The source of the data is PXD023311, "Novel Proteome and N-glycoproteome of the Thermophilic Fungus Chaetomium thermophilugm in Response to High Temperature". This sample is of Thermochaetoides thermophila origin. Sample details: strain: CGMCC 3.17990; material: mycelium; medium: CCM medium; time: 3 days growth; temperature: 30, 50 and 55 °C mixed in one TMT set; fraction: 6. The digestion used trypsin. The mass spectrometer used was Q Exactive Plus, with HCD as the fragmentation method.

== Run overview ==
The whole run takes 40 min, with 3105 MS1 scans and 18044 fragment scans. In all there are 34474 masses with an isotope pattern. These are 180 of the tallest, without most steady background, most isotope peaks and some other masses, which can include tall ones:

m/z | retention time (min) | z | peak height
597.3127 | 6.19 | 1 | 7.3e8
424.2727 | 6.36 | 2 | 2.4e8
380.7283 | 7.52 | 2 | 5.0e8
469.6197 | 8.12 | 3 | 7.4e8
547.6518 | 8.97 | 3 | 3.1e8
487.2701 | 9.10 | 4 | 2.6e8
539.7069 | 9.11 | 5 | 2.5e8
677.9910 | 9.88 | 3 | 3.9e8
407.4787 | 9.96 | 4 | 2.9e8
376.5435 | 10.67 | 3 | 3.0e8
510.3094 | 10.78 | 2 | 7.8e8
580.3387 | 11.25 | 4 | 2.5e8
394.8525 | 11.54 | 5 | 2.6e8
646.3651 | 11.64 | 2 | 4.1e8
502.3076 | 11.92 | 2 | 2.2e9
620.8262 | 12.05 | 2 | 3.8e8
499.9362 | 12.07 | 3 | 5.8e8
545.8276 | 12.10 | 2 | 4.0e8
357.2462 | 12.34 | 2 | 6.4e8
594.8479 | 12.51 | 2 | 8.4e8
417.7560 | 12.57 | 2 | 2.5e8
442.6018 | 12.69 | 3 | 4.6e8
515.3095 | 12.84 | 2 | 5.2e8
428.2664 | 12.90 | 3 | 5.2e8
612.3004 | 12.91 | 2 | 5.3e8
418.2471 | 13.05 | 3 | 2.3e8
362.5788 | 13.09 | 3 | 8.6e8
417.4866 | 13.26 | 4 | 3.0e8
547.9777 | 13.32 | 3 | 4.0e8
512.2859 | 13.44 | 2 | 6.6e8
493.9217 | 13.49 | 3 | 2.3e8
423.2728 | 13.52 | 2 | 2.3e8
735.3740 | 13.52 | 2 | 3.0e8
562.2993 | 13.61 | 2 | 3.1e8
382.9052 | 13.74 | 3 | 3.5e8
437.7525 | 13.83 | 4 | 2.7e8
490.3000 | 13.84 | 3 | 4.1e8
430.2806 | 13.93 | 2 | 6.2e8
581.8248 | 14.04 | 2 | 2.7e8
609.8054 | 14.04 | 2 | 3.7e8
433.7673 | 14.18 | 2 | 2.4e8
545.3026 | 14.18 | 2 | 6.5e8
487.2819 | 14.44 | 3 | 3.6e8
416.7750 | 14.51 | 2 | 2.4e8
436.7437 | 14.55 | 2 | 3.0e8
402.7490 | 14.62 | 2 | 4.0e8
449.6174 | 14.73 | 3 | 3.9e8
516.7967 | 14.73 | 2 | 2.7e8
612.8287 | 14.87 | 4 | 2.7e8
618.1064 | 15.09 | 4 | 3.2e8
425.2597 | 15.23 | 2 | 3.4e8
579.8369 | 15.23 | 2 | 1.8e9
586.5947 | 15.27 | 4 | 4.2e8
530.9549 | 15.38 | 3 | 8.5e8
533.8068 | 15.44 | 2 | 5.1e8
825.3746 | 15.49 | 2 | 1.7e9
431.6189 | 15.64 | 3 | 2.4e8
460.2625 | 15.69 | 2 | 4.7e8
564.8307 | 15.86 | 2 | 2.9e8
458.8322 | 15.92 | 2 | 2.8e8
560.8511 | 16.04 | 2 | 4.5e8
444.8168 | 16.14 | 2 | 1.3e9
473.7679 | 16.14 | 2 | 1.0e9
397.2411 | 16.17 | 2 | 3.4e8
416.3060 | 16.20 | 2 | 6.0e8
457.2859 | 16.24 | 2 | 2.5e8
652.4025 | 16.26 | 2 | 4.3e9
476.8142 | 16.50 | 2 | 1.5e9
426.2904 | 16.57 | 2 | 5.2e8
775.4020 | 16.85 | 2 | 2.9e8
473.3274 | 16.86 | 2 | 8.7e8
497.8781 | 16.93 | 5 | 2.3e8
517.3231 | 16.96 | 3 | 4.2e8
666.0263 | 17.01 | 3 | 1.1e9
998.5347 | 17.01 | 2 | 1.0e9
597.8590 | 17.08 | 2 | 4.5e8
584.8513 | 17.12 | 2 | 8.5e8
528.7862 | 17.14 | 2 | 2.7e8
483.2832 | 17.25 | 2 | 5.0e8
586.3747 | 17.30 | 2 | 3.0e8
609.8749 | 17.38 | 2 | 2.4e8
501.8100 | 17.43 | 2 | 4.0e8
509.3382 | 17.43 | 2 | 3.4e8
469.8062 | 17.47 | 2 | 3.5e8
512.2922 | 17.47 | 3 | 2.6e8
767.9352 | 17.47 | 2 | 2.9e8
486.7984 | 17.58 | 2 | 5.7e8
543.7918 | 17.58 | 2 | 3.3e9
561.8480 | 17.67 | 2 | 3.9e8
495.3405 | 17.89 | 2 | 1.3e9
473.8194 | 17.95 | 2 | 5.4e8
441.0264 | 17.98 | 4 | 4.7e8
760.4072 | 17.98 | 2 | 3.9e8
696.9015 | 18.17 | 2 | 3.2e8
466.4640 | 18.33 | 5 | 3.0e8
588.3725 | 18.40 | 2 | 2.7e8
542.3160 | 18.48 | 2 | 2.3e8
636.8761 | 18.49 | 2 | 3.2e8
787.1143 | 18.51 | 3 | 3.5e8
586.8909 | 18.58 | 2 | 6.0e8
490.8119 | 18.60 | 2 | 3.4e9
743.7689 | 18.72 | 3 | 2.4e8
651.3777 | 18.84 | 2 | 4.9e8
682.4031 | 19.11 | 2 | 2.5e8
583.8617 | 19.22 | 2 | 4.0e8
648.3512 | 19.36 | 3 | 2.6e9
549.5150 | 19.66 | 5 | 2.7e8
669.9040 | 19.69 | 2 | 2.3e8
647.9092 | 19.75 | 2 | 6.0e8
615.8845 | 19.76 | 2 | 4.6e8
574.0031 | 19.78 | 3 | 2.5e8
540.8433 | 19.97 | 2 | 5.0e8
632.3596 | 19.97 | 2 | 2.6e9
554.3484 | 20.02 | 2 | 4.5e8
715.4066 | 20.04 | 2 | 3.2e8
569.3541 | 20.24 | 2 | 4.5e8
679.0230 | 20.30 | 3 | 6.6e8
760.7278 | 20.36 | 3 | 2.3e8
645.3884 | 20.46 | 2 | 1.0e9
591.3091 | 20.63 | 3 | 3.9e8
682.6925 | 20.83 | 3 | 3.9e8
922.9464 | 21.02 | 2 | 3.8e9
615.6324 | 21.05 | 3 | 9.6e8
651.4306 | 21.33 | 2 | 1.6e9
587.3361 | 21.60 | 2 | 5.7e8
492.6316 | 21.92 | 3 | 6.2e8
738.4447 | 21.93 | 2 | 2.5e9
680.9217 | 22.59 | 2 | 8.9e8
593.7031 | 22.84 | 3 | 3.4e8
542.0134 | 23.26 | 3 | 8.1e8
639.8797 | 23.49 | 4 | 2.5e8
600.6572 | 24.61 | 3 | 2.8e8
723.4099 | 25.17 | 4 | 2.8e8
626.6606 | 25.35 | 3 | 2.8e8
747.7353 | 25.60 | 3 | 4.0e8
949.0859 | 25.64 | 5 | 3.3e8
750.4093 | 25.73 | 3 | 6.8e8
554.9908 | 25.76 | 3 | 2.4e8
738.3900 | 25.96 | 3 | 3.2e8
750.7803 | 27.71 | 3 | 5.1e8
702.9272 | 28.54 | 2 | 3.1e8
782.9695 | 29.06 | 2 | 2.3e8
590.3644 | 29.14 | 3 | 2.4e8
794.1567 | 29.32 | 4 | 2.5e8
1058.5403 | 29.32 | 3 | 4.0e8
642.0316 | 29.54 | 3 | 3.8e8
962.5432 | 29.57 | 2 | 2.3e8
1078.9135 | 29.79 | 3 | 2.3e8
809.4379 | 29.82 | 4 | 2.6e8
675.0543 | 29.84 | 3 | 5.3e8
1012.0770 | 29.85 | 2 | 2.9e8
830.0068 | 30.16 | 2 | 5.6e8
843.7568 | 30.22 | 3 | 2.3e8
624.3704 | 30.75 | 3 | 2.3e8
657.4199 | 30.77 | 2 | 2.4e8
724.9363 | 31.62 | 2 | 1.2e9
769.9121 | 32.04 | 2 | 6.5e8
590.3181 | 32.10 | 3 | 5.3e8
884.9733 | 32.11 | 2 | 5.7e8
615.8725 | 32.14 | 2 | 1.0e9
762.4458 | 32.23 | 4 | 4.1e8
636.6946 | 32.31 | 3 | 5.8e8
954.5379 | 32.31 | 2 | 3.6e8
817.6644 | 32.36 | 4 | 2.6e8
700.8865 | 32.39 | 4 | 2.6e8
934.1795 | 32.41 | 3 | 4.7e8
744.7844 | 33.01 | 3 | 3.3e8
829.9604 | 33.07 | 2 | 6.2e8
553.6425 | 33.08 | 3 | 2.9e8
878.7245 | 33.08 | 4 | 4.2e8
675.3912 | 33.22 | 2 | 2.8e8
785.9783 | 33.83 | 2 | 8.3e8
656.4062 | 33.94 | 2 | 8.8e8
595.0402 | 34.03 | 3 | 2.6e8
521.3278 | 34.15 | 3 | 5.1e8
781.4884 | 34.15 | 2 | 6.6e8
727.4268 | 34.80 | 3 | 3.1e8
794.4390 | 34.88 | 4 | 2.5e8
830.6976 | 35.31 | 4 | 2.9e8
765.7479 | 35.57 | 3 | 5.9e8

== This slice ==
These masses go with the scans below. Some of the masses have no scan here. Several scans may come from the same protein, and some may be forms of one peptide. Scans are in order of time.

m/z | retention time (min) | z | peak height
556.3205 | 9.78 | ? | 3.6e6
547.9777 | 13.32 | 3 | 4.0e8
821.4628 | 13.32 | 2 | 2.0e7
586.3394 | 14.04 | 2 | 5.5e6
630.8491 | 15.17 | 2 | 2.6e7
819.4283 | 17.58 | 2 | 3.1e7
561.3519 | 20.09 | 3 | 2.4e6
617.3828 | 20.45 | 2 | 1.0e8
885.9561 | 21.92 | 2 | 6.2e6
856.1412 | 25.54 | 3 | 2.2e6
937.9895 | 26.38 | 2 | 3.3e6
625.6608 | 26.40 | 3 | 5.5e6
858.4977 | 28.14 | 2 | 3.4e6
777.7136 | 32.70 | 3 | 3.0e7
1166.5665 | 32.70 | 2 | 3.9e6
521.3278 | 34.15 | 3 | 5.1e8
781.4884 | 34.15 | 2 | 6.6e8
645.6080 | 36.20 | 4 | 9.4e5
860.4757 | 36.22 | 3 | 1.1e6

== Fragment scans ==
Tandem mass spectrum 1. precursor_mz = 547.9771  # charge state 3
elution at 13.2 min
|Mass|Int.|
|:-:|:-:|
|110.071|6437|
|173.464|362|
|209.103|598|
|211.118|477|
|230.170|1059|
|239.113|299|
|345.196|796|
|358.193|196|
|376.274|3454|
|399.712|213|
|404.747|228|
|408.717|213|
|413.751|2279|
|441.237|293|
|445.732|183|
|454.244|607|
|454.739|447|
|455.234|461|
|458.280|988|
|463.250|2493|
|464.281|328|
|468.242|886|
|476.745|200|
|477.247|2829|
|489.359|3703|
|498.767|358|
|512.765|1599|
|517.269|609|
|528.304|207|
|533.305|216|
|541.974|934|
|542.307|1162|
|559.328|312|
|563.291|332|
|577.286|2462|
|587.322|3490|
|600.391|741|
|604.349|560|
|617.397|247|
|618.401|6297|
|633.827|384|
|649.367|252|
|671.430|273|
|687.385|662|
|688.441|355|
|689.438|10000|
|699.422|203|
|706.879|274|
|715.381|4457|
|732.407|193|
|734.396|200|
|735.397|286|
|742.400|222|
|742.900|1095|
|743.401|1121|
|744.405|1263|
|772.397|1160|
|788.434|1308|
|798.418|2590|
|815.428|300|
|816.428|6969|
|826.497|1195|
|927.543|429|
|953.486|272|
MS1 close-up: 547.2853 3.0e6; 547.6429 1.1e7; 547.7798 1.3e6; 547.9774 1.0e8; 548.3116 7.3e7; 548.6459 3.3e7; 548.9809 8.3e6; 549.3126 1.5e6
Top candidate: [TMT6plex]-DLEQTHAEIK[TMT6plex] - near certain
Protein: Putative GTP binding protein (CTHT_0061230, G0SF92, Chaetomium thermophilum)
Peak annotations:
m/z 376.274: y(1)
m/z 489.359: y(2)
m/z 618.401: y(3)
m/z 689.438: y(4)
m/z 826.497: y(5)
m/z 413.751: y(5)^2+
m/z 927.543: y(6)
m/z 528.304: y(7)^2+
m/z 649.367: y(9)^2+
m/z 345.196: b(1)
m/z 458.280: b(2)
m/z 587.322: b(3)
m/z 715.381: b(4)
m/z 816.428: b(5)
m/z 953.486: b(6)
m/z 477.247: b(6)^2+
m/z 512.765: b(7)^2+
m/z 577.286: b(8)^2+
m/z 633.827: b(9)^2+
m/z 600.391: y(3)-H2O
m/z 671.430: y(4)-H2O
m/z 404.747: y(5)-H2O^2+
m/z 798.418: b(5)-H2O
m/z 468.242: b(6)-H2O^2+
m/z 559.328: a(3)
m/z 687.385: a(4)
m/z 788.434: a(5)
m/z 541.974: p-H2O^3+
m/z 542.307: p-NH3^3+
m/z 209.103: int(HA)
m/z 211.118: int(TH-CO)
m/z 239.113: int(TH)
m/z 110.071: immonium H
m/z 230.170: intact tag

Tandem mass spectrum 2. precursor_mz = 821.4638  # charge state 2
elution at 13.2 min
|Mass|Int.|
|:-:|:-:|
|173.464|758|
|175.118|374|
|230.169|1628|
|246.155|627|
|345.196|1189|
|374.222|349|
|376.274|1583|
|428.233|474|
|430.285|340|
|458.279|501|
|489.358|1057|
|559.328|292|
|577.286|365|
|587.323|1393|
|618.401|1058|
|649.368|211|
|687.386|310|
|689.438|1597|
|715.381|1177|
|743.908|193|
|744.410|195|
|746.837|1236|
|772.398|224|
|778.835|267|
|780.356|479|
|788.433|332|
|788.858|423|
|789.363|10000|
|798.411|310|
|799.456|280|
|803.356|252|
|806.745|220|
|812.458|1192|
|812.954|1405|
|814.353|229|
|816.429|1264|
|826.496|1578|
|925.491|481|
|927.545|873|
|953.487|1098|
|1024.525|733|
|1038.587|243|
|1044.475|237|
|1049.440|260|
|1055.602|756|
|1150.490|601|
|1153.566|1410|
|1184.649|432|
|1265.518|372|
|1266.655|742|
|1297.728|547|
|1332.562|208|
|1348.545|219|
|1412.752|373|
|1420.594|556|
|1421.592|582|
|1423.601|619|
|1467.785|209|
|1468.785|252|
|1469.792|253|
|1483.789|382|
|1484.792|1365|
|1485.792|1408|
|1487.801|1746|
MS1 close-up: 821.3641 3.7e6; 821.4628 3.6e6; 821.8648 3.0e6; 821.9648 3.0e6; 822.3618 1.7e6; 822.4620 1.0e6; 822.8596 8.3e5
The same neutral mass as scan 1, in a different charge state and at about the same time. Shared peaks include that scan's b(8)^2+, y(1), y(2), y(3), y(4), y(5), y(6) and y(9)^2+.
Top candidate: [TMT6plex]-DLEQTHAEIK[TMT6plex] - near certain
Protein: Putative GTP binding protein (CTHT_0061230, G0SF92, Chaetomium thermophilum)
Peak annotations:
m/z 376.274: y(1)
m/z 489.358: y(2)
m/z 618.401: y(3)
m/z 689.438: y(4)
m/z 826.496: y(5)
m/z 927.545: y(6)
m/z 1055.602: y(7)
m/z 1184.649: y(8)
m/z 1297.728: y(9)
m/z 649.368: y(9)^2+
m/z 345.196: b(1)
m/z 458.279: b(2)
m/z 587.323: b(3)
m/z 715.381: b(4)
m/z 816.429: b(5)
m/z 953.487: b(6)
m/z 1024.525: b(7)
m/z 1153.566: b(8)
m/z 577.286: b(8)^2+
m/z 1266.655: b(9)
m/z 798.411: b(5)-H2O
m/z 430.285: a(2)
m/z 559.328: a(3)
m/z 687.386: a(4)
m/z 788.433: a(5)
m/z 925.491: a(6)
m/z 812.458: p-H2O^2+
m/z 812.954: p-NH3^2+
m/z 230.169: intact tag

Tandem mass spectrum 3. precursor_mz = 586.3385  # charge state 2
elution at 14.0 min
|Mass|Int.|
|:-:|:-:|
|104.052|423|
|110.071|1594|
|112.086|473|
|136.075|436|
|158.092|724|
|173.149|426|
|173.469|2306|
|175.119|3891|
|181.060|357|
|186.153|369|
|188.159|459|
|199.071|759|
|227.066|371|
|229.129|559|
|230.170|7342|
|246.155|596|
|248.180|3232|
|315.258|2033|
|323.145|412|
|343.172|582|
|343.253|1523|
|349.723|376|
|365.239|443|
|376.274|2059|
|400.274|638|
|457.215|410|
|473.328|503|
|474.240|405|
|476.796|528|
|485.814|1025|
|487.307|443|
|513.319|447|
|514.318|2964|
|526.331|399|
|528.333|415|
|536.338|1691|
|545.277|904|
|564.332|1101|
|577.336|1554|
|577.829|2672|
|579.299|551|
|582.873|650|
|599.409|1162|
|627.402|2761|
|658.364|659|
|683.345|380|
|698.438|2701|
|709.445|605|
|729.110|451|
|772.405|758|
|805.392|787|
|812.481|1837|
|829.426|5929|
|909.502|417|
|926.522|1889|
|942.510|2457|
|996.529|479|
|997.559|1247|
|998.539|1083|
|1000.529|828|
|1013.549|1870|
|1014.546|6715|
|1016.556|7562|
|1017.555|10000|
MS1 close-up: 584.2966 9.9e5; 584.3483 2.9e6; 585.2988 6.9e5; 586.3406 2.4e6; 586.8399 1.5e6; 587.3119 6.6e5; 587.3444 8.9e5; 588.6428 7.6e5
Top candidate: [TMT6plex]-IGNIANNAR - near certain
Protein: P-type Ca(2+) transporter (CTHT_0056630, G0SCB5, Chaetomium thermophilum)
Peak annotations:
m/z 175.119: y(1)
m/z 246.155: y(2)
m/z 474.240: y(4)
m/z 545.277: y(5)
m/z 658.364: y(6)
m/z 772.405: y(7)
m/z 829.426: y(8)
m/z 343.253: b(1)
m/z 400.274: b(2)
m/z 514.318: b(3)
m/z 627.402: b(4)
m/z 698.438: b(5)
m/z 812.481: b(6)
m/z 926.522: b(7)
m/z 997.559: b(8)
m/z 158.092: y(1)-NH3
m/z 229.129: y(2)-NH3
m/z 343.172: y(3)-NH3
m/z 457.215: y(4)-NH3
m/z 909.502: b(7)-NH3
m/z 315.258: a(1)
m/z 599.409: a(4)
m/z 577.336: p-H2O^2+
m/z 577.829: p-NH3^2+
m/z 112.086: immonium R-NH3
m/z 230.170: intact tag

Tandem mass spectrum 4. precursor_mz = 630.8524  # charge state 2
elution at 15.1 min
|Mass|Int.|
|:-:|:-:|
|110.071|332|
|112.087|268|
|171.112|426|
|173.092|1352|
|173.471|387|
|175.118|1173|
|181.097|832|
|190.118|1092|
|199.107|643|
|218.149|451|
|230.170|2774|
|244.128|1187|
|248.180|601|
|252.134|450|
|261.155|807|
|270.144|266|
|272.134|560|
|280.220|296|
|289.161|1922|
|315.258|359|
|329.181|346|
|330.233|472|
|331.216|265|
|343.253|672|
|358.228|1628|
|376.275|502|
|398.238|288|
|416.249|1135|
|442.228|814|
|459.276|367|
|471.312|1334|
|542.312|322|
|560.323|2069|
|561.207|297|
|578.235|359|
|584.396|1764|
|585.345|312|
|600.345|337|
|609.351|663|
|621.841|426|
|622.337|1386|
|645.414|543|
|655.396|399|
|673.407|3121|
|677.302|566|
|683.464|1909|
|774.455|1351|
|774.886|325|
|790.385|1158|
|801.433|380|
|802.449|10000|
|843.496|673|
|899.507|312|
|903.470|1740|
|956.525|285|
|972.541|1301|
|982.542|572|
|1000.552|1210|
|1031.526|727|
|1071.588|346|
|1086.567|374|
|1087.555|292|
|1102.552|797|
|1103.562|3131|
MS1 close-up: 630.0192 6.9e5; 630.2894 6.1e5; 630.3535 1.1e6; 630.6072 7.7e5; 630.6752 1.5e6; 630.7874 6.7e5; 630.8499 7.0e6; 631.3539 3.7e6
Top candidate: [TMT6plex]-QILVC[Carbamidomethyl]ENR - very likely
Protein: Putative ABC transporter protein (CTHT_0068740, G0SH54, Chaetomium thermophilum)
Peak annotations:
m/z 175.118: y(1)
m/z 289.161: y(2)
m/z 578.235: y(4)
m/z 677.302: y(5)
m/z 790.385: y(6)
m/z 903.470: y(7)
m/z 358.228: b(1)
m/z 471.312: b(2)
m/z 584.396: b(3)
m/z 683.464: b(4)
m/z 843.496: b(5)
m/z 972.541: b(6)
m/z 272.134: y(2)-NH3
m/z 561.207: y(4)-NH3
m/z 330.233: a(1)
m/z 621.841: p-H2O^2+
m/z 622.337: p-NH3^2+
m/z 112.087: immonium R-NH3
m/z 230.170: intact tag

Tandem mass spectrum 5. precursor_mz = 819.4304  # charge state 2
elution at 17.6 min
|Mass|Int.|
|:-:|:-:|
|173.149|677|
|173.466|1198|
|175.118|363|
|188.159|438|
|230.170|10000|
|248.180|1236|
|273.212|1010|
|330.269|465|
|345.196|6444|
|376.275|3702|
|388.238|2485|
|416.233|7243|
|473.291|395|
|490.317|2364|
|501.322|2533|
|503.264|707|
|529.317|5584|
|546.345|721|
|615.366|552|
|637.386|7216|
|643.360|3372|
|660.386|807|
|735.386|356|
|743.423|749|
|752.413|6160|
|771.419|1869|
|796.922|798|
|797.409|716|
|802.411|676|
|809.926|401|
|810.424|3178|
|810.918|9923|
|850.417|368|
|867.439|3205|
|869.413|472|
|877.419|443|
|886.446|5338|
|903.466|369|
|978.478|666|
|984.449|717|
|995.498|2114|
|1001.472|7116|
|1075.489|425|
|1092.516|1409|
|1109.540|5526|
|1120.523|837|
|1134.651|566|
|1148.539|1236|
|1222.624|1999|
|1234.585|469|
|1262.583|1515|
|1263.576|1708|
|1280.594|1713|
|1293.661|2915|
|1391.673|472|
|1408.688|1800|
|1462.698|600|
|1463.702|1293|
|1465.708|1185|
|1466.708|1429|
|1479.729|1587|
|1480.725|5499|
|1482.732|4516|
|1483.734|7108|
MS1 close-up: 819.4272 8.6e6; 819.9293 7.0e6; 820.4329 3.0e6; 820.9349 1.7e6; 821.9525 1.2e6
Top candidate: [TMT6plex]-DAINQDDFNK[TMT6plex] - near certain
Protein: 26S protease subunit RPT4 (26S protease subunit SUG2)-like protein (CTHT_0003750, G0RZQ0, Chaetomium thermophilum)
Peak annotations:
m/z 376.275: y(1)
m/z 490.317: y(2)
m/z 637.386: y(3)
m/z 752.413: y(4)
m/z 867.439: y(5)
m/z 995.498: y(6)
m/z 1109.540: y(7)
m/z 1222.624: y(8)
m/z 1293.661: y(9)
m/z 345.196: b(1)
m/z 416.233: b(2)
m/z 529.317: b(3)
m/z 643.360: b(4)
m/z 771.419: b(5)
m/z 886.446: b(6)
m/z 1001.472: b(7)
m/z 1148.539: b(8)
m/z 1262.583: b(9)
m/z 473.291: y(2)-NH3
m/z 735.386: y(4)-NH3
m/z 850.417: y(5)-NH3
m/z 978.478: y(6)-NH3
m/z 1092.516: y(7)-NH3
m/z 869.413: b(6)-NH3
m/z 984.449: b(7)-NH3
m/z 388.238: a(2)
m/z 501.322: a(3)
m/z 615.366: a(4)
m/z 743.423: a(5)
m/z 1234.585: a(9)
m/z 810.424: p-H2O^2+
m/z 810.918: p-NH3^2+
m/z 230.170: intact tag
m/z 1263.576: b(9) iso1

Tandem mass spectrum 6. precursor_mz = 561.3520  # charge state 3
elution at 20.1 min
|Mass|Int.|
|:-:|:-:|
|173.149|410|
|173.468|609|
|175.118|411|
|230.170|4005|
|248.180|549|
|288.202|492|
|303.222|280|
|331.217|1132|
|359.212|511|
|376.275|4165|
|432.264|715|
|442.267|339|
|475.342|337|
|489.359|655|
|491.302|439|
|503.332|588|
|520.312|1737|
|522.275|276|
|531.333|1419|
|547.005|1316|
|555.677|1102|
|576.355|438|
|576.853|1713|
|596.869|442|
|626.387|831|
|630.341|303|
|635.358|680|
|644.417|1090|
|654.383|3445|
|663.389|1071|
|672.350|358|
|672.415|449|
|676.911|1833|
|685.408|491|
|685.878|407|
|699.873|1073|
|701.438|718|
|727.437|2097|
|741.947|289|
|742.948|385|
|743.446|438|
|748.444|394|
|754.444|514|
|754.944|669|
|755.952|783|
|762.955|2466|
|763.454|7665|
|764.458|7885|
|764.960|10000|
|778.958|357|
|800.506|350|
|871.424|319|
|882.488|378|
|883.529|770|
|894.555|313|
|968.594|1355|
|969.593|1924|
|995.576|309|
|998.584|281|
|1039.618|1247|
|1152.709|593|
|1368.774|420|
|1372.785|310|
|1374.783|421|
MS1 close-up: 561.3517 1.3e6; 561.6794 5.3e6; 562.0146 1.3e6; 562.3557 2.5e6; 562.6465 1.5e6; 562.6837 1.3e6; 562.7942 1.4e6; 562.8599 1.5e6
Top candidate: unassigned

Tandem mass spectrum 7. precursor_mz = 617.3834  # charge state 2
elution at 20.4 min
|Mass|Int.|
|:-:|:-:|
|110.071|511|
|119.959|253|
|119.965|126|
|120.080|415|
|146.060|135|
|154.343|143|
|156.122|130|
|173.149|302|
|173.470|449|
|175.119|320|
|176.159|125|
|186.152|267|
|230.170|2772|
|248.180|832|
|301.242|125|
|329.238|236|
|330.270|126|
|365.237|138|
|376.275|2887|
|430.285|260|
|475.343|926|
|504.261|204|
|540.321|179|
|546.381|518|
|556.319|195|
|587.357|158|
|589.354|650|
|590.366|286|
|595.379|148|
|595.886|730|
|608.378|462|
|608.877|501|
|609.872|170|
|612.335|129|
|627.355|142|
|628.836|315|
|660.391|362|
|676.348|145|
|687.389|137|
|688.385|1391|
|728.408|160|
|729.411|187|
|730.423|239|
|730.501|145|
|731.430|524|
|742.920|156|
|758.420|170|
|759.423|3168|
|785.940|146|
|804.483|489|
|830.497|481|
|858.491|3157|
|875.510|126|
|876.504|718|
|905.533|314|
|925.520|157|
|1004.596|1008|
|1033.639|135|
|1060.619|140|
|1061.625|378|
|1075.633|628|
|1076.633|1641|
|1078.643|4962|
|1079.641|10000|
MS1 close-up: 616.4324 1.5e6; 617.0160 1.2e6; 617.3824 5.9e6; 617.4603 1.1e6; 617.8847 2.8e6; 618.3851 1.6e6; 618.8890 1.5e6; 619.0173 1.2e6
Top candidate: [TMT6plex]-VTPSMLK[TMT6plex] - likely
Protein: Putative heme-binding protein (CTHT_0047870, G0SAV0, Chaetomium thermophilum), if the peptide is right
Peak annotations:
m/z 376.275: y(1)
m/z 804.483: y(5)
m/z 905.533: y(6)
m/z 329.238: b(1)
m/z 430.285: b(2)
m/z 858.491: b(6)
m/z 301.242: a(1)
m/z 830.497: a(6)
m/z 608.378: p-H2O^2+
m/z 230.170: intact tag
m/z 608.877: p-H2O^2+ iso1

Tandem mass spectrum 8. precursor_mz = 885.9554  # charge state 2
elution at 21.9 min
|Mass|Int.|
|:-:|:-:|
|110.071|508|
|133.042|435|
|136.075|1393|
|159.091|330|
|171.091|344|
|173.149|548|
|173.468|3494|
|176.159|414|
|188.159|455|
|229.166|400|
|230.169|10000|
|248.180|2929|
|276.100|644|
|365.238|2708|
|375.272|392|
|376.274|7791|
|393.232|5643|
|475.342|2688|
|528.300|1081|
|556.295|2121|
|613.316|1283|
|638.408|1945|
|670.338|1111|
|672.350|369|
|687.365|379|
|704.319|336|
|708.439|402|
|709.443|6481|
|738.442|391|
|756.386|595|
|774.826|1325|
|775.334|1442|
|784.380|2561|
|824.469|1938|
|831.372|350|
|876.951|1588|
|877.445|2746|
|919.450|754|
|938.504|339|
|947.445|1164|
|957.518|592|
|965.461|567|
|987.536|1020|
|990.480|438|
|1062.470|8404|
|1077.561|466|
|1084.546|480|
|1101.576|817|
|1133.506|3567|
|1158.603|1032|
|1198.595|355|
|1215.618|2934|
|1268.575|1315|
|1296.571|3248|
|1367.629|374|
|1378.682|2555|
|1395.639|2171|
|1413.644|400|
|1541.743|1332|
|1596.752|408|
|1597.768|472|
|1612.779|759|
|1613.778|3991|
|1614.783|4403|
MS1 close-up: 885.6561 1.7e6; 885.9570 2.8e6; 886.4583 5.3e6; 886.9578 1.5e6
Top candidate: [TMT6plex]-YYGGNYDAYVK[TMT6plex] - near certain
Protein: Putative ABC transporter protein (CTHT_0068740, G0SH54, Chaetomium thermophilum)
Peak annotations:
m/z 376.274: y(1)
m/z 475.342: y(2)
m/z 638.408: y(3)
m/z 709.443: y(4)
m/z 824.469: y(5)
m/z 987.536: y(6)
m/z 1101.576: y(7)
m/z 1158.603: y(8)
m/z 1215.618: y(9)
m/z 1378.682: y(10)
m/z 393.232: b(1)
m/z 556.295: b(2)
m/z 613.316: b(3)
m/z 670.338: b(4)
m/z 784.380: b(5)
m/z 947.445: b(6)
m/z 1062.470: b(7)
m/z 1133.506: b(8)
m/z 1296.571: b(9)
m/z 1395.639: b(10)
m/z 1084.546: y(7)-NH3
m/z 1198.595: y(9)-NH3
m/z 365.238: a(1)
m/z 528.300: a(2)
m/z 756.386: a(5)
m/z 919.450: a(6)
m/z 1268.575: a(9)
m/z 876.951: p-H2O^2+
m/z 877.445: p-NH3^2+
m/z 136.075: immonium Y
m/z 230.169: intact tag

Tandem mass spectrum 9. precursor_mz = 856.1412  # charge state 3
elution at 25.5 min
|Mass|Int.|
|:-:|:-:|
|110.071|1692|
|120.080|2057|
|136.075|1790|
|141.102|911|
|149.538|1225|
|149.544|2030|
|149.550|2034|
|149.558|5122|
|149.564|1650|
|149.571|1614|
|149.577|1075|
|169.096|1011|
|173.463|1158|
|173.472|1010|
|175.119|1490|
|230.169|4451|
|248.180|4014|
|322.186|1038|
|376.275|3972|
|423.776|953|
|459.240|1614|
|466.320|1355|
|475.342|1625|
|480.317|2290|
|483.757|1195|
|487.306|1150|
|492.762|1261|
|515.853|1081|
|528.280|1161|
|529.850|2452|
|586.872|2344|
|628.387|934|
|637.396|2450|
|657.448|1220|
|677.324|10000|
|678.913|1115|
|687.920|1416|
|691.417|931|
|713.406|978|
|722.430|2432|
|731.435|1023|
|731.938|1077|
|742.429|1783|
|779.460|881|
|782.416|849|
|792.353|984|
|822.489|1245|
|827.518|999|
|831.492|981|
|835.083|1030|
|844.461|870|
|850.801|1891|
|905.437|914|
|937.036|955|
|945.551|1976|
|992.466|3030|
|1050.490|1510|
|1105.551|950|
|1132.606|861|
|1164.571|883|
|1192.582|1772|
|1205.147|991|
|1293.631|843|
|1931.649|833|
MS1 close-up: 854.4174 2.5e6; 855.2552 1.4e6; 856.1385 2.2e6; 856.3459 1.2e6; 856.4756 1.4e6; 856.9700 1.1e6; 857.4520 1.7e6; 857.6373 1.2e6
Top candidate: [TMT6plex]-K[TMT6plex]TGTLVNTTSLSIDPEEFR - near certain
Protein: Putative chaperone binding protein (CTHT_0043630, G0S8W2, Chaetomium thermophilum)
Peak annotations:
m/z 175.119: y(1)
m/z 322.186: y(2)
m/z 677.324: y(5)
m/z 792.353: y(6)
m/z 905.437: y(7)
m/z 992.466: y(8)
m/z 1105.551: y(9)
m/z 1192.582: y(10)
m/z 1293.631: y(11)
m/z 423.776: b(4)^2+
m/z 480.317: b(5)^2+
m/z 529.850: b(6)^2+
m/z 586.872: b(7)^2+
m/z 637.396: b(8)^2+
m/z 687.920: b(9)^2+
m/z 731.435: b(10)^2+
m/z 831.492: b(12)^2+
m/z 945.551: b(14)^2+
m/z 628.387: b(8)-H2O^2+
m/z 678.913: b(9)-H2O^2+
m/z 722.430: b(10)-H2O^2+
m/z 779.460: b(11)-NH3^2+
m/z 822.489: b(12)-H2O^2+
m/z 937.036: b(14)-NH3^2+
m/z 120.080: immonium F
m/z 230.169: intact tag
m/z 731.938: b(10)^2+ iso1

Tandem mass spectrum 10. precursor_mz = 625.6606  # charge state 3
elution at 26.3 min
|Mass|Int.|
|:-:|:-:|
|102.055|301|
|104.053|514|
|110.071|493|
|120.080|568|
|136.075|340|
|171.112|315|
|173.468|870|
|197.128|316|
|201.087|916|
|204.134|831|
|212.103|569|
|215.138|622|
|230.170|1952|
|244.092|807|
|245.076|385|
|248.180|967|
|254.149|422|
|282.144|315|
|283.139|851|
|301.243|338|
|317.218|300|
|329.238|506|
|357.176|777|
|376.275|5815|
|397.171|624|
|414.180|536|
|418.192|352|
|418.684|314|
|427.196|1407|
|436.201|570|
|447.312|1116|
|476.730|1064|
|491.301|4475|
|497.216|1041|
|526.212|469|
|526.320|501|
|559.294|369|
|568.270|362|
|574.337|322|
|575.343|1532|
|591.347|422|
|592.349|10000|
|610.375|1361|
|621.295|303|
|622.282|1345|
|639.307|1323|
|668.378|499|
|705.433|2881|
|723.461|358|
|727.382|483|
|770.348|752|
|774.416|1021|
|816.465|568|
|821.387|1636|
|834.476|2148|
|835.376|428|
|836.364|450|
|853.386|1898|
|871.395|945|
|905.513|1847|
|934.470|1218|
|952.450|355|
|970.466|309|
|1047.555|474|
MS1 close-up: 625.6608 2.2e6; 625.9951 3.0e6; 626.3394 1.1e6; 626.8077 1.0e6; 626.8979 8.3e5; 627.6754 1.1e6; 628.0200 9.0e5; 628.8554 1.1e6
Top candidate: QDLPNAMTVAEITDK[TMT6plex] - near certain
Protein: ADP-ribosylation factor (CTHT_0058060, G0SCQ5, Chaetomium thermophilum)
Peak annotations:
m/z 376.275: y(1)
m/z 491.301: y(2)
m/z 592.349: y(3)
m/z 705.433: y(4)
m/z 834.476: y(5)
m/z 905.513: y(6)
m/z 244.092: b(2)
m/z 357.176: b(3)
m/z 568.270: b(5)
m/z 639.307: b(6)
m/z 770.348: b(7)
m/z 871.395: b(8)
m/z 970.466: b(9)
m/z 574.337: y(3)-H2O
m/z 816.465: y(5)-H2O
m/z 621.295: b(6)-H2O
m/z 622.282: b(6)-NH3
m/z 853.386: b(8)-H2O
m/z 952.450: b(9)-H2O
m/z 171.112: int(VA)
m/z 197.128: int(IT-H2O)
m/z 201.087: int(AE)
m/z 212.103: int(PN)
m/z 215.138: int(IT)
m/z 283.139: int(PNA)
m/z 414.180: int(PNAM)
m/z 102.055: immonium E
m/z 104.053: immonium M
m/z 230.170: intact tag

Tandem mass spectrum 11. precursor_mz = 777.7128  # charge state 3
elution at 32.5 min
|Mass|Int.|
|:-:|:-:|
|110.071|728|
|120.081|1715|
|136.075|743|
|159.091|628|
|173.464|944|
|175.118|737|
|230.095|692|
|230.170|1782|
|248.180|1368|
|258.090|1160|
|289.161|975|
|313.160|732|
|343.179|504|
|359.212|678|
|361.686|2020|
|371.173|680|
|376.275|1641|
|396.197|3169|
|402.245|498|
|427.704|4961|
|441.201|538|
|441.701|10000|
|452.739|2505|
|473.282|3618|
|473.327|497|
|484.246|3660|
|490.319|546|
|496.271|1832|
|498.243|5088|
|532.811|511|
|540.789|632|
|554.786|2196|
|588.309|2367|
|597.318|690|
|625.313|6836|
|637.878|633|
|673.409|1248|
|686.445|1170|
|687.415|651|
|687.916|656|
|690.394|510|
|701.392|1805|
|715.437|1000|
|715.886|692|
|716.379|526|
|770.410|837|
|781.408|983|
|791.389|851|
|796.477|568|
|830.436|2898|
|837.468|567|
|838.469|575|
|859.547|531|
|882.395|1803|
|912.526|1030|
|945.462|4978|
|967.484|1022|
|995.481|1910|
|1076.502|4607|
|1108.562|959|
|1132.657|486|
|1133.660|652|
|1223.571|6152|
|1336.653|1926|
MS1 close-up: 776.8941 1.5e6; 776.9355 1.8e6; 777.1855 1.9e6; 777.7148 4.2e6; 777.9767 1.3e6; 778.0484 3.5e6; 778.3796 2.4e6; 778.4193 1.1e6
Top candidate: [TMT6plex]-EHEPC[Carbamidomethyl]IIFMDEIDAIGGR - near certain
Protein: 26S protease subunit RPT4 (26S protease subunit SUG2)-like protein (CTHT_0003750, G0RZQ0, Chaetomium thermophilum)
Peak annotations:
m/z 175.118: y(1)
m/z 289.161: y(3)
m/z 402.245: y(4)
m/z 473.282: y(5)
m/z 588.309: y(6)
m/z 701.392: y(7)
m/z 830.436: y(8)
m/z 945.462: y(9)
m/z 1076.502: y(10)
m/z 1223.571: y(11)
m/z 1336.653: y(12)
m/z 359.212: b(1)
m/z 496.271: b(2)
m/z 625.313: b(3)
m/z 313.160: b(3)^2+
m/z 361.686: b(4)^2+
m/z 882.395: b(5)
m/z 441.701: b(5)^2+
m/z 995.481: b(6)
m/z 498.243: b(6)^2+
m/z 1108.562: b(7)
m/z 554.786: b(7)^2+
m/z 597.318: a(3)
m/z 967.484: a(6)
m/z 230.095: int(PC[Carbamidomethyl]-CO)
m/z 258.090: int(PC[Carbamidomethyl])
m/z 371.173: int(PC[Carbamidomethyl]I)
m/z 110.071: immonium H
m/z 120.081: immonium F
m/z 230.170: intact tag

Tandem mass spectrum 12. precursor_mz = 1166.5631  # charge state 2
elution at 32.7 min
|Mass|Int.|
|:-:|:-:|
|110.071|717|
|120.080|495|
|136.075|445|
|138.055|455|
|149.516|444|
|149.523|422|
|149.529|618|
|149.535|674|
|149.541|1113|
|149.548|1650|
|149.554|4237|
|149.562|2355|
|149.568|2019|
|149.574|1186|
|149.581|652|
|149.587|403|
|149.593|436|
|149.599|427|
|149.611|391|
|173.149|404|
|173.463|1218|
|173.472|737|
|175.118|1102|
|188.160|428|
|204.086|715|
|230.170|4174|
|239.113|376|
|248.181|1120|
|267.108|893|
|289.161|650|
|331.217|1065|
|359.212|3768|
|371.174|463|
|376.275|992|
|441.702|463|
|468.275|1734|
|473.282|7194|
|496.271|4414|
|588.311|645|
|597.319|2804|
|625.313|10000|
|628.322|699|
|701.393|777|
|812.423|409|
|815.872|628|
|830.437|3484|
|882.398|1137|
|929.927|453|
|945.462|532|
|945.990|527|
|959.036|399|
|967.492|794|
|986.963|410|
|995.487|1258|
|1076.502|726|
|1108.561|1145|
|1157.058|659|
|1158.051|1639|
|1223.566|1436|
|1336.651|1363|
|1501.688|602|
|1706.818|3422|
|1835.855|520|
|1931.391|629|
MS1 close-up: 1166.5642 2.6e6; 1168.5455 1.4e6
Top candidate: [TMT6plex]-EHEPC[Carbamidomethyl]IIFMDEIDAIGGR with an M+1 precursor - near certain
Protein: 26S protease subunit RPT4 (26S protease subunit SUG2)-like protein (CTHT_0003750, G0RZQ0, Chaetomium thermophilum)
Peak annotations:
m/z 175.118: y(1)
m/z 289.161: y(3)
m/z 473.282: y(5)
m/z 588.311: y(6)
m/z 701.393: y(7)
m/z 830.437: y(8)
m/z 945.462: y(9)
m/z 1076.502: y(10)
m/z 1223.566: y(11)
m/z 1336.651: y(12)
m/z 1706.818: y(15)
m/z 1835.855: y(16)
m/z 986.963: y(17)^2+
m/z 359.212: b(1)
m/z 496.271: b(2)
m/z 625.313: b(3)
m/z 882.398: b(5)
m/z 995.487: b(6)
m/z 1108.561: b(7)
m/z 1501.688: b(10)
m/z 815.872: b(11)^2+
m/z 929.927: b(13)^2+
m/z 812.423: y(8)-H2O
m/z 331.217: a(1)
m/z 468.275: a(2)
m/z 597.319: a(3)
m/z 1157.058: p-H2O^2+
m/z 239.113: int(HE-CO)
m/z 267.108: int(HE)
m/z 371.174: int(PC[Carbamidomethyl]I)
m/z 110.071: immonium H
m/z 120.080: immonium F
m/z 230.170: intact tag

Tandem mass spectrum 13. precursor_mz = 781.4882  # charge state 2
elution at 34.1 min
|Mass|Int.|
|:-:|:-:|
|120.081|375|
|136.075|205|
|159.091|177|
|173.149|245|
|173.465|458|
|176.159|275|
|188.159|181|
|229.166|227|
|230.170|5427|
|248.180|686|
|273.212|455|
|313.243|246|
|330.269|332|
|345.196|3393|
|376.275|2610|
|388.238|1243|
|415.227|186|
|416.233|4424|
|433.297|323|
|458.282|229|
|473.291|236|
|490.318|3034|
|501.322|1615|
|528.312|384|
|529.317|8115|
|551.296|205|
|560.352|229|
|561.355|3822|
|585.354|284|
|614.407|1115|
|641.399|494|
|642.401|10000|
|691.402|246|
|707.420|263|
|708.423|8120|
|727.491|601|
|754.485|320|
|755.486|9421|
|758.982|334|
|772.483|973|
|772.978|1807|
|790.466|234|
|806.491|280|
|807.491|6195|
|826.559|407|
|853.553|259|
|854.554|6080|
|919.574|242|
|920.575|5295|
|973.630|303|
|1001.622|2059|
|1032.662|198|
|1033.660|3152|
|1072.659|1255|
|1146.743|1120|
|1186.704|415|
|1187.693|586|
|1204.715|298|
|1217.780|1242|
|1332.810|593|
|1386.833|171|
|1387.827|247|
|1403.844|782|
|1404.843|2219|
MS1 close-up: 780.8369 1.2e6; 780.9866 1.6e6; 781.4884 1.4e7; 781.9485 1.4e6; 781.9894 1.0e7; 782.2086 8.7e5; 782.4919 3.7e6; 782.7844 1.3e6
Top candidate: [TMT6plex]-DALLLVFANK[TMT6plex] - near certain
Protein: ADP-ribosylation factor (CTHT_0058060, G0SCQ5, Chaetomium thermophilum)
Peak annotations:
m/z 376.275: y(1)
m/z 490.318: y(2)
m/z 561.355: y(3)
m/z 708.423: y(4)
m/z 807.491: y(5)
m/z 920.575: y(6)
m/z 1033.660: y(7)
m/z 1146.743: y(8)
m/z 1217.780: y(9)
m/z 345.196: b(1)
m/z 416.233: b(2)
m/z 529.317: b(3)
m/z 642.401: b(4)
m/z 755.486: b(5)
m/z 854.554: b(6)
m/z 1001.622: b(7)
m/z 1072.659: b(8)
m/z 1186.704: b(9)
m/z 473.291: y(2)-NH3
m/z 691.402: y(4)-NH3
m/z 790.466: y(5)-NH3
m/z 388.238: a(2)
m/z 501.322: a(3)
m/z 614.407: a(4)
m/z 727.491: a(5)
m/z 826.559: a(6)
m/z 973.630: a(7)
m/z 772.483: p-H2O^2+
m/z 772.978: p-NH3^2+
m/z 120.081: immonium F
m/z 230.170: intact tag

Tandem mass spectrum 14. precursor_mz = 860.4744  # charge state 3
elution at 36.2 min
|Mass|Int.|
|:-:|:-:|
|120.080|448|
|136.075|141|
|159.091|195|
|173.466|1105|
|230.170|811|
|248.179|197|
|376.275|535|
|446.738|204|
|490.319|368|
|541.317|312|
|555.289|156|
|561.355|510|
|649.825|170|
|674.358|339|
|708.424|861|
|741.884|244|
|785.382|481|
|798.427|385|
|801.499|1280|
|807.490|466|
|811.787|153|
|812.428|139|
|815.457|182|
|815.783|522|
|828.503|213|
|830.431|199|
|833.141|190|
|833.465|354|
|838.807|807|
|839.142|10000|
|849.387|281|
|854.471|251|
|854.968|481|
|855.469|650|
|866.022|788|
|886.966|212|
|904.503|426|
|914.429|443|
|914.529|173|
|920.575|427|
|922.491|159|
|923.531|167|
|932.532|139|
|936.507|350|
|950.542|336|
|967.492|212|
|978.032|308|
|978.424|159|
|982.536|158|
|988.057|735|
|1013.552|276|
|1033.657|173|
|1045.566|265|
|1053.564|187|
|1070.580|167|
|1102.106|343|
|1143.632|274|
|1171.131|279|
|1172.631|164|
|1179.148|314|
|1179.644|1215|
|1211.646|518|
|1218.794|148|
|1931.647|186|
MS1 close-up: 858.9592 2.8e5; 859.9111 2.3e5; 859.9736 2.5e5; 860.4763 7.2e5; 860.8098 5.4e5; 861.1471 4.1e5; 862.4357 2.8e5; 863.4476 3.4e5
Compared with scan 13, the neutral mass is about 1017.44 Da heavier. Recurring here: that scan's y(1), y(2), y(3), y(4), y(5), y(6) and y(7).
Top candidate: [TMT6plex]-M[Oxidation]LN[Deamidated]EDELRDALLLVFANK[TMT6plex] - near certain
Protein: ADP-ribosylation factor (CTHT_0058060, G0SCQ5, Chaetomium thermophilum)
Peak annotations:
m/z 376.275: y(1)
m/z 490.319: y(2)
m/z 561.355: y(3)
m/z 708.424: y(4)
m/z 807.490: y(5)
m/z 920.575: y(6)
m/z 1033.657: y(7)
m/z 801.499: y(12)^2+
m/z 866.022: y(13)^2+
m/z 923.531: y(14)^2+
m/z 988.057: y(15)^2+
m/z 1102.106: y(17)^2+
m/z 849.387: b(5)
m/z 978.424: b(6)
m/z 830.431: b(12)^2+
m/z 886.966: b(13)^2+
m/z 936.507: b(14)^2+
m/z 1045.566: b(16)^2+
m/z 914.529: y(14)-H2O^2+
m/z 541.317: b(3)-CH4SO
m/z 785.382: b(5)-CH4SO
m/z 914.429: b(6)-CH4SO
m/z 839.142: p-CH4SO^3+
m/z 854.471: p-H2O^3+
m/z 120.080: immonium F
m/z 230.170: intact tag

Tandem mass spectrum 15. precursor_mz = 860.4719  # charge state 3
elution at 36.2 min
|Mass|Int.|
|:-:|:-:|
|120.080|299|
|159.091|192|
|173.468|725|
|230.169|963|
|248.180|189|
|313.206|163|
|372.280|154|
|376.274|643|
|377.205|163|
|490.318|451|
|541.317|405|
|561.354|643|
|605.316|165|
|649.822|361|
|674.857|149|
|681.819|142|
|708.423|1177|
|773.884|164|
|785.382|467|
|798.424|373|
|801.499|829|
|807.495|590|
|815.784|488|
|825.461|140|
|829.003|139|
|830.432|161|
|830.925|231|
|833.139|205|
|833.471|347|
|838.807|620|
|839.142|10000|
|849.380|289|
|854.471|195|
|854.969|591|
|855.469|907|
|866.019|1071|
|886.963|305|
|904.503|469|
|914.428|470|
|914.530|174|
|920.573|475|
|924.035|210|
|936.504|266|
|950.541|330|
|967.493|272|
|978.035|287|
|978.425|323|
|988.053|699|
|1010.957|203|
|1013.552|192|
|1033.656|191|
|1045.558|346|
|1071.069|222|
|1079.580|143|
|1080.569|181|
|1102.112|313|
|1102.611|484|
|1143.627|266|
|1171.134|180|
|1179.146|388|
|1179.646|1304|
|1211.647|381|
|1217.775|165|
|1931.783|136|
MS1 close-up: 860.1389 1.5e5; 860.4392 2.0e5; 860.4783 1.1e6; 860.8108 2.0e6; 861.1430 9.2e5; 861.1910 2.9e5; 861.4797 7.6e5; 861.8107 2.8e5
The same precursor as scan 14 and at about the same time. The peaks in common include that scan's y(4), y(5), y(6), y(7), y(12)^2+, y(13)^2+, y(15)^2+ and y(17)^2+.
Top candidate: [TMT6plex]-M[Oxidation]LN[Deamidated]EDELRDALLLVFANK[TMT6plex] - very likely
Protein: ADP-ribosylation factor (CTHT_0058060, G0SCQ5, Chaetomium thermophilum)
Peak annotations:
m/z 376.274: y(1)
m/z 490.318: y(2)
m/z 561.354: y(3)
m/z 708.423: y(4)
m/z 807.495: y(5)
m/z 920.573: y(6)
m/z 1033.656: y(7)
m/z 1217.775: y(9)
m/z 801.499: y(12)^2+
m/z 866.019: y(13)^2+
m/z 988.053: y(15)^2+
m/z 1102.112: y(17)^2+
m/z 377.205: b(1)
m/z 605.316: b(3)
m/z 849.380: b(5)
m/z 978.425: b(6)
m/z 681.819: b(9)^2+
m/z 773.884: b(11)^2+
m/z 830.432: b(12)^2+
m/z 886.963: b(13)^2+
m/z 936.504: b(14)^2+
m/z 1045.558: b(16)^2+
m/z 914.530: y(14)-H2O^2+
m/z 541.317: b(3)-CH4SO
m/z 785.382: b(5)-CH4SO
m/z 914.428: b(6)-CH4SO
m/z 839.142: p-CH4SO^3+
m/z 854.471: p-H2O^3+
m/z 120.080: immonium F
m/z 230.169: intact tag
m/z 1102.611: y(17)^2+ iso1

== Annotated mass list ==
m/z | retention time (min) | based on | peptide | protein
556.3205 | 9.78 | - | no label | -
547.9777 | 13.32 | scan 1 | [TMT6plex]-DLEQTHAEIK[TMT6plex] | Putative GTP binding protein (G0SF92)
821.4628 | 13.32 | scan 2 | [TMT6plex]-DLEQTHAEIK[TMT6plex] | Putative GTP binding protein (G0SF92)
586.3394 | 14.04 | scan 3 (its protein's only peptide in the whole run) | [TMT6plex]-IGNIANNAR | P-type Ca(2+) transporter (G0SCB5) (rests on one peptide)
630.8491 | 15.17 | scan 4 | [TMT6plex]-QILVC[Carbamidomethyl]ENR | Putative ABC transporter protein (G0SH54)
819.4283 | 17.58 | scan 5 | [TMT6plex]-DAINQDDFNK[TMT6plex] | 26S protease subunit RPT4 (26S protease subunit SUG2)-like protein (G0RZQ0)
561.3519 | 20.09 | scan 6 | no label | -
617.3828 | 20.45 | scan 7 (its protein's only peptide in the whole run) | [TMT6plex]-VTPSMLK[TMT6plex] (uncertain) | Putative heme-binding protein (G0SAV0), if the peptide is right (rests on one peptide)
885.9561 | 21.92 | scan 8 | [TMT6plex]-YYGGNYDAYVK[TMT6plex] | Putative ABC transporter protein (G0SH54)
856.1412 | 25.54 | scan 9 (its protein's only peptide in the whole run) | [TMT6plex]-K[TMT6plex]TGTLVNTTSLSIDPEEFR | Putative chaperone binding protein (G0S8W2) (rests on one peptide)
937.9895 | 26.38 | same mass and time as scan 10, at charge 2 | QDLPNAMTVAEITDK[TMT6plex] | ADP-ribosylation factor (G0SCQ5)
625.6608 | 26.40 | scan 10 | QDLPNAMTVAEITDK[TMT6plex] | ADP-ribosylation factor (G0SCQ5)
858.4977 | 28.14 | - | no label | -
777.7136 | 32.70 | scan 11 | [TMT6plex]-EHEPC[Carbamidomethyl]IIFMDEIDAIGGR | 26S protease subunit RPT4 (26S protease subunit SUG2)-like protein (G0RZQ0)
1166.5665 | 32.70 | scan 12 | [TMT6plex]-EHEPC[Carbamidomethyl]IIFMDEIDAIGGR with an M+1 precursor | 26S protease subunit RPT4 (26S protease subunit SUG2)-like protein (G0RZQ0)
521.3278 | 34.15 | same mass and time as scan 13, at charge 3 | [TMT6plex]-DALLLVFANK[TMT6plex] | ADP-ribosylation factor (G0SCQ5)
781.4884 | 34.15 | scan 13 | [TMT6plex]-DALLLVFANK[TMT6plex] | ADP-ribosylation factor (G0SCQ5)
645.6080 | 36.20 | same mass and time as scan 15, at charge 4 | [TMT6plex]-M[Oxidation]LN[Deamidated]EDELRDALLLVFANK[TMT6plex] | ADP-ribosylation factor (G0SCQ5)
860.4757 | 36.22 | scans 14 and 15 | [TMT6plex]-M[Oxidation]LN[Deamidated]EDELRDALLLVFANK[TMT6plex] | ADP-ribosylation factor (G0SCQ5)

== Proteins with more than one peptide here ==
- Scans 4 and 8: 2 peptides of Putative ABC transporter protein (CTHT_0068740, G0SH54, Chaetomium thermophilum). These scans cover residues 314-324 and 592-599 of its 625 residues.
- Scans 5, 11 and 12: 2 peptides of 26S protease subunit RPT4 (26S protease subunit SUG2)-like protein (CTHT_0003750, G0RZQ0, Chaetomium thermophilum). These scans cover residues 226-243 and 362-371 of its 391 residues.
- Scans 10, 13, 14 and 15: 3 peptides of ADP-ribosylation factor (CTHT_0058060, G0SCQ5, Chaetomium thermophilum). These scans cover residues 113-145 of its 185 residues.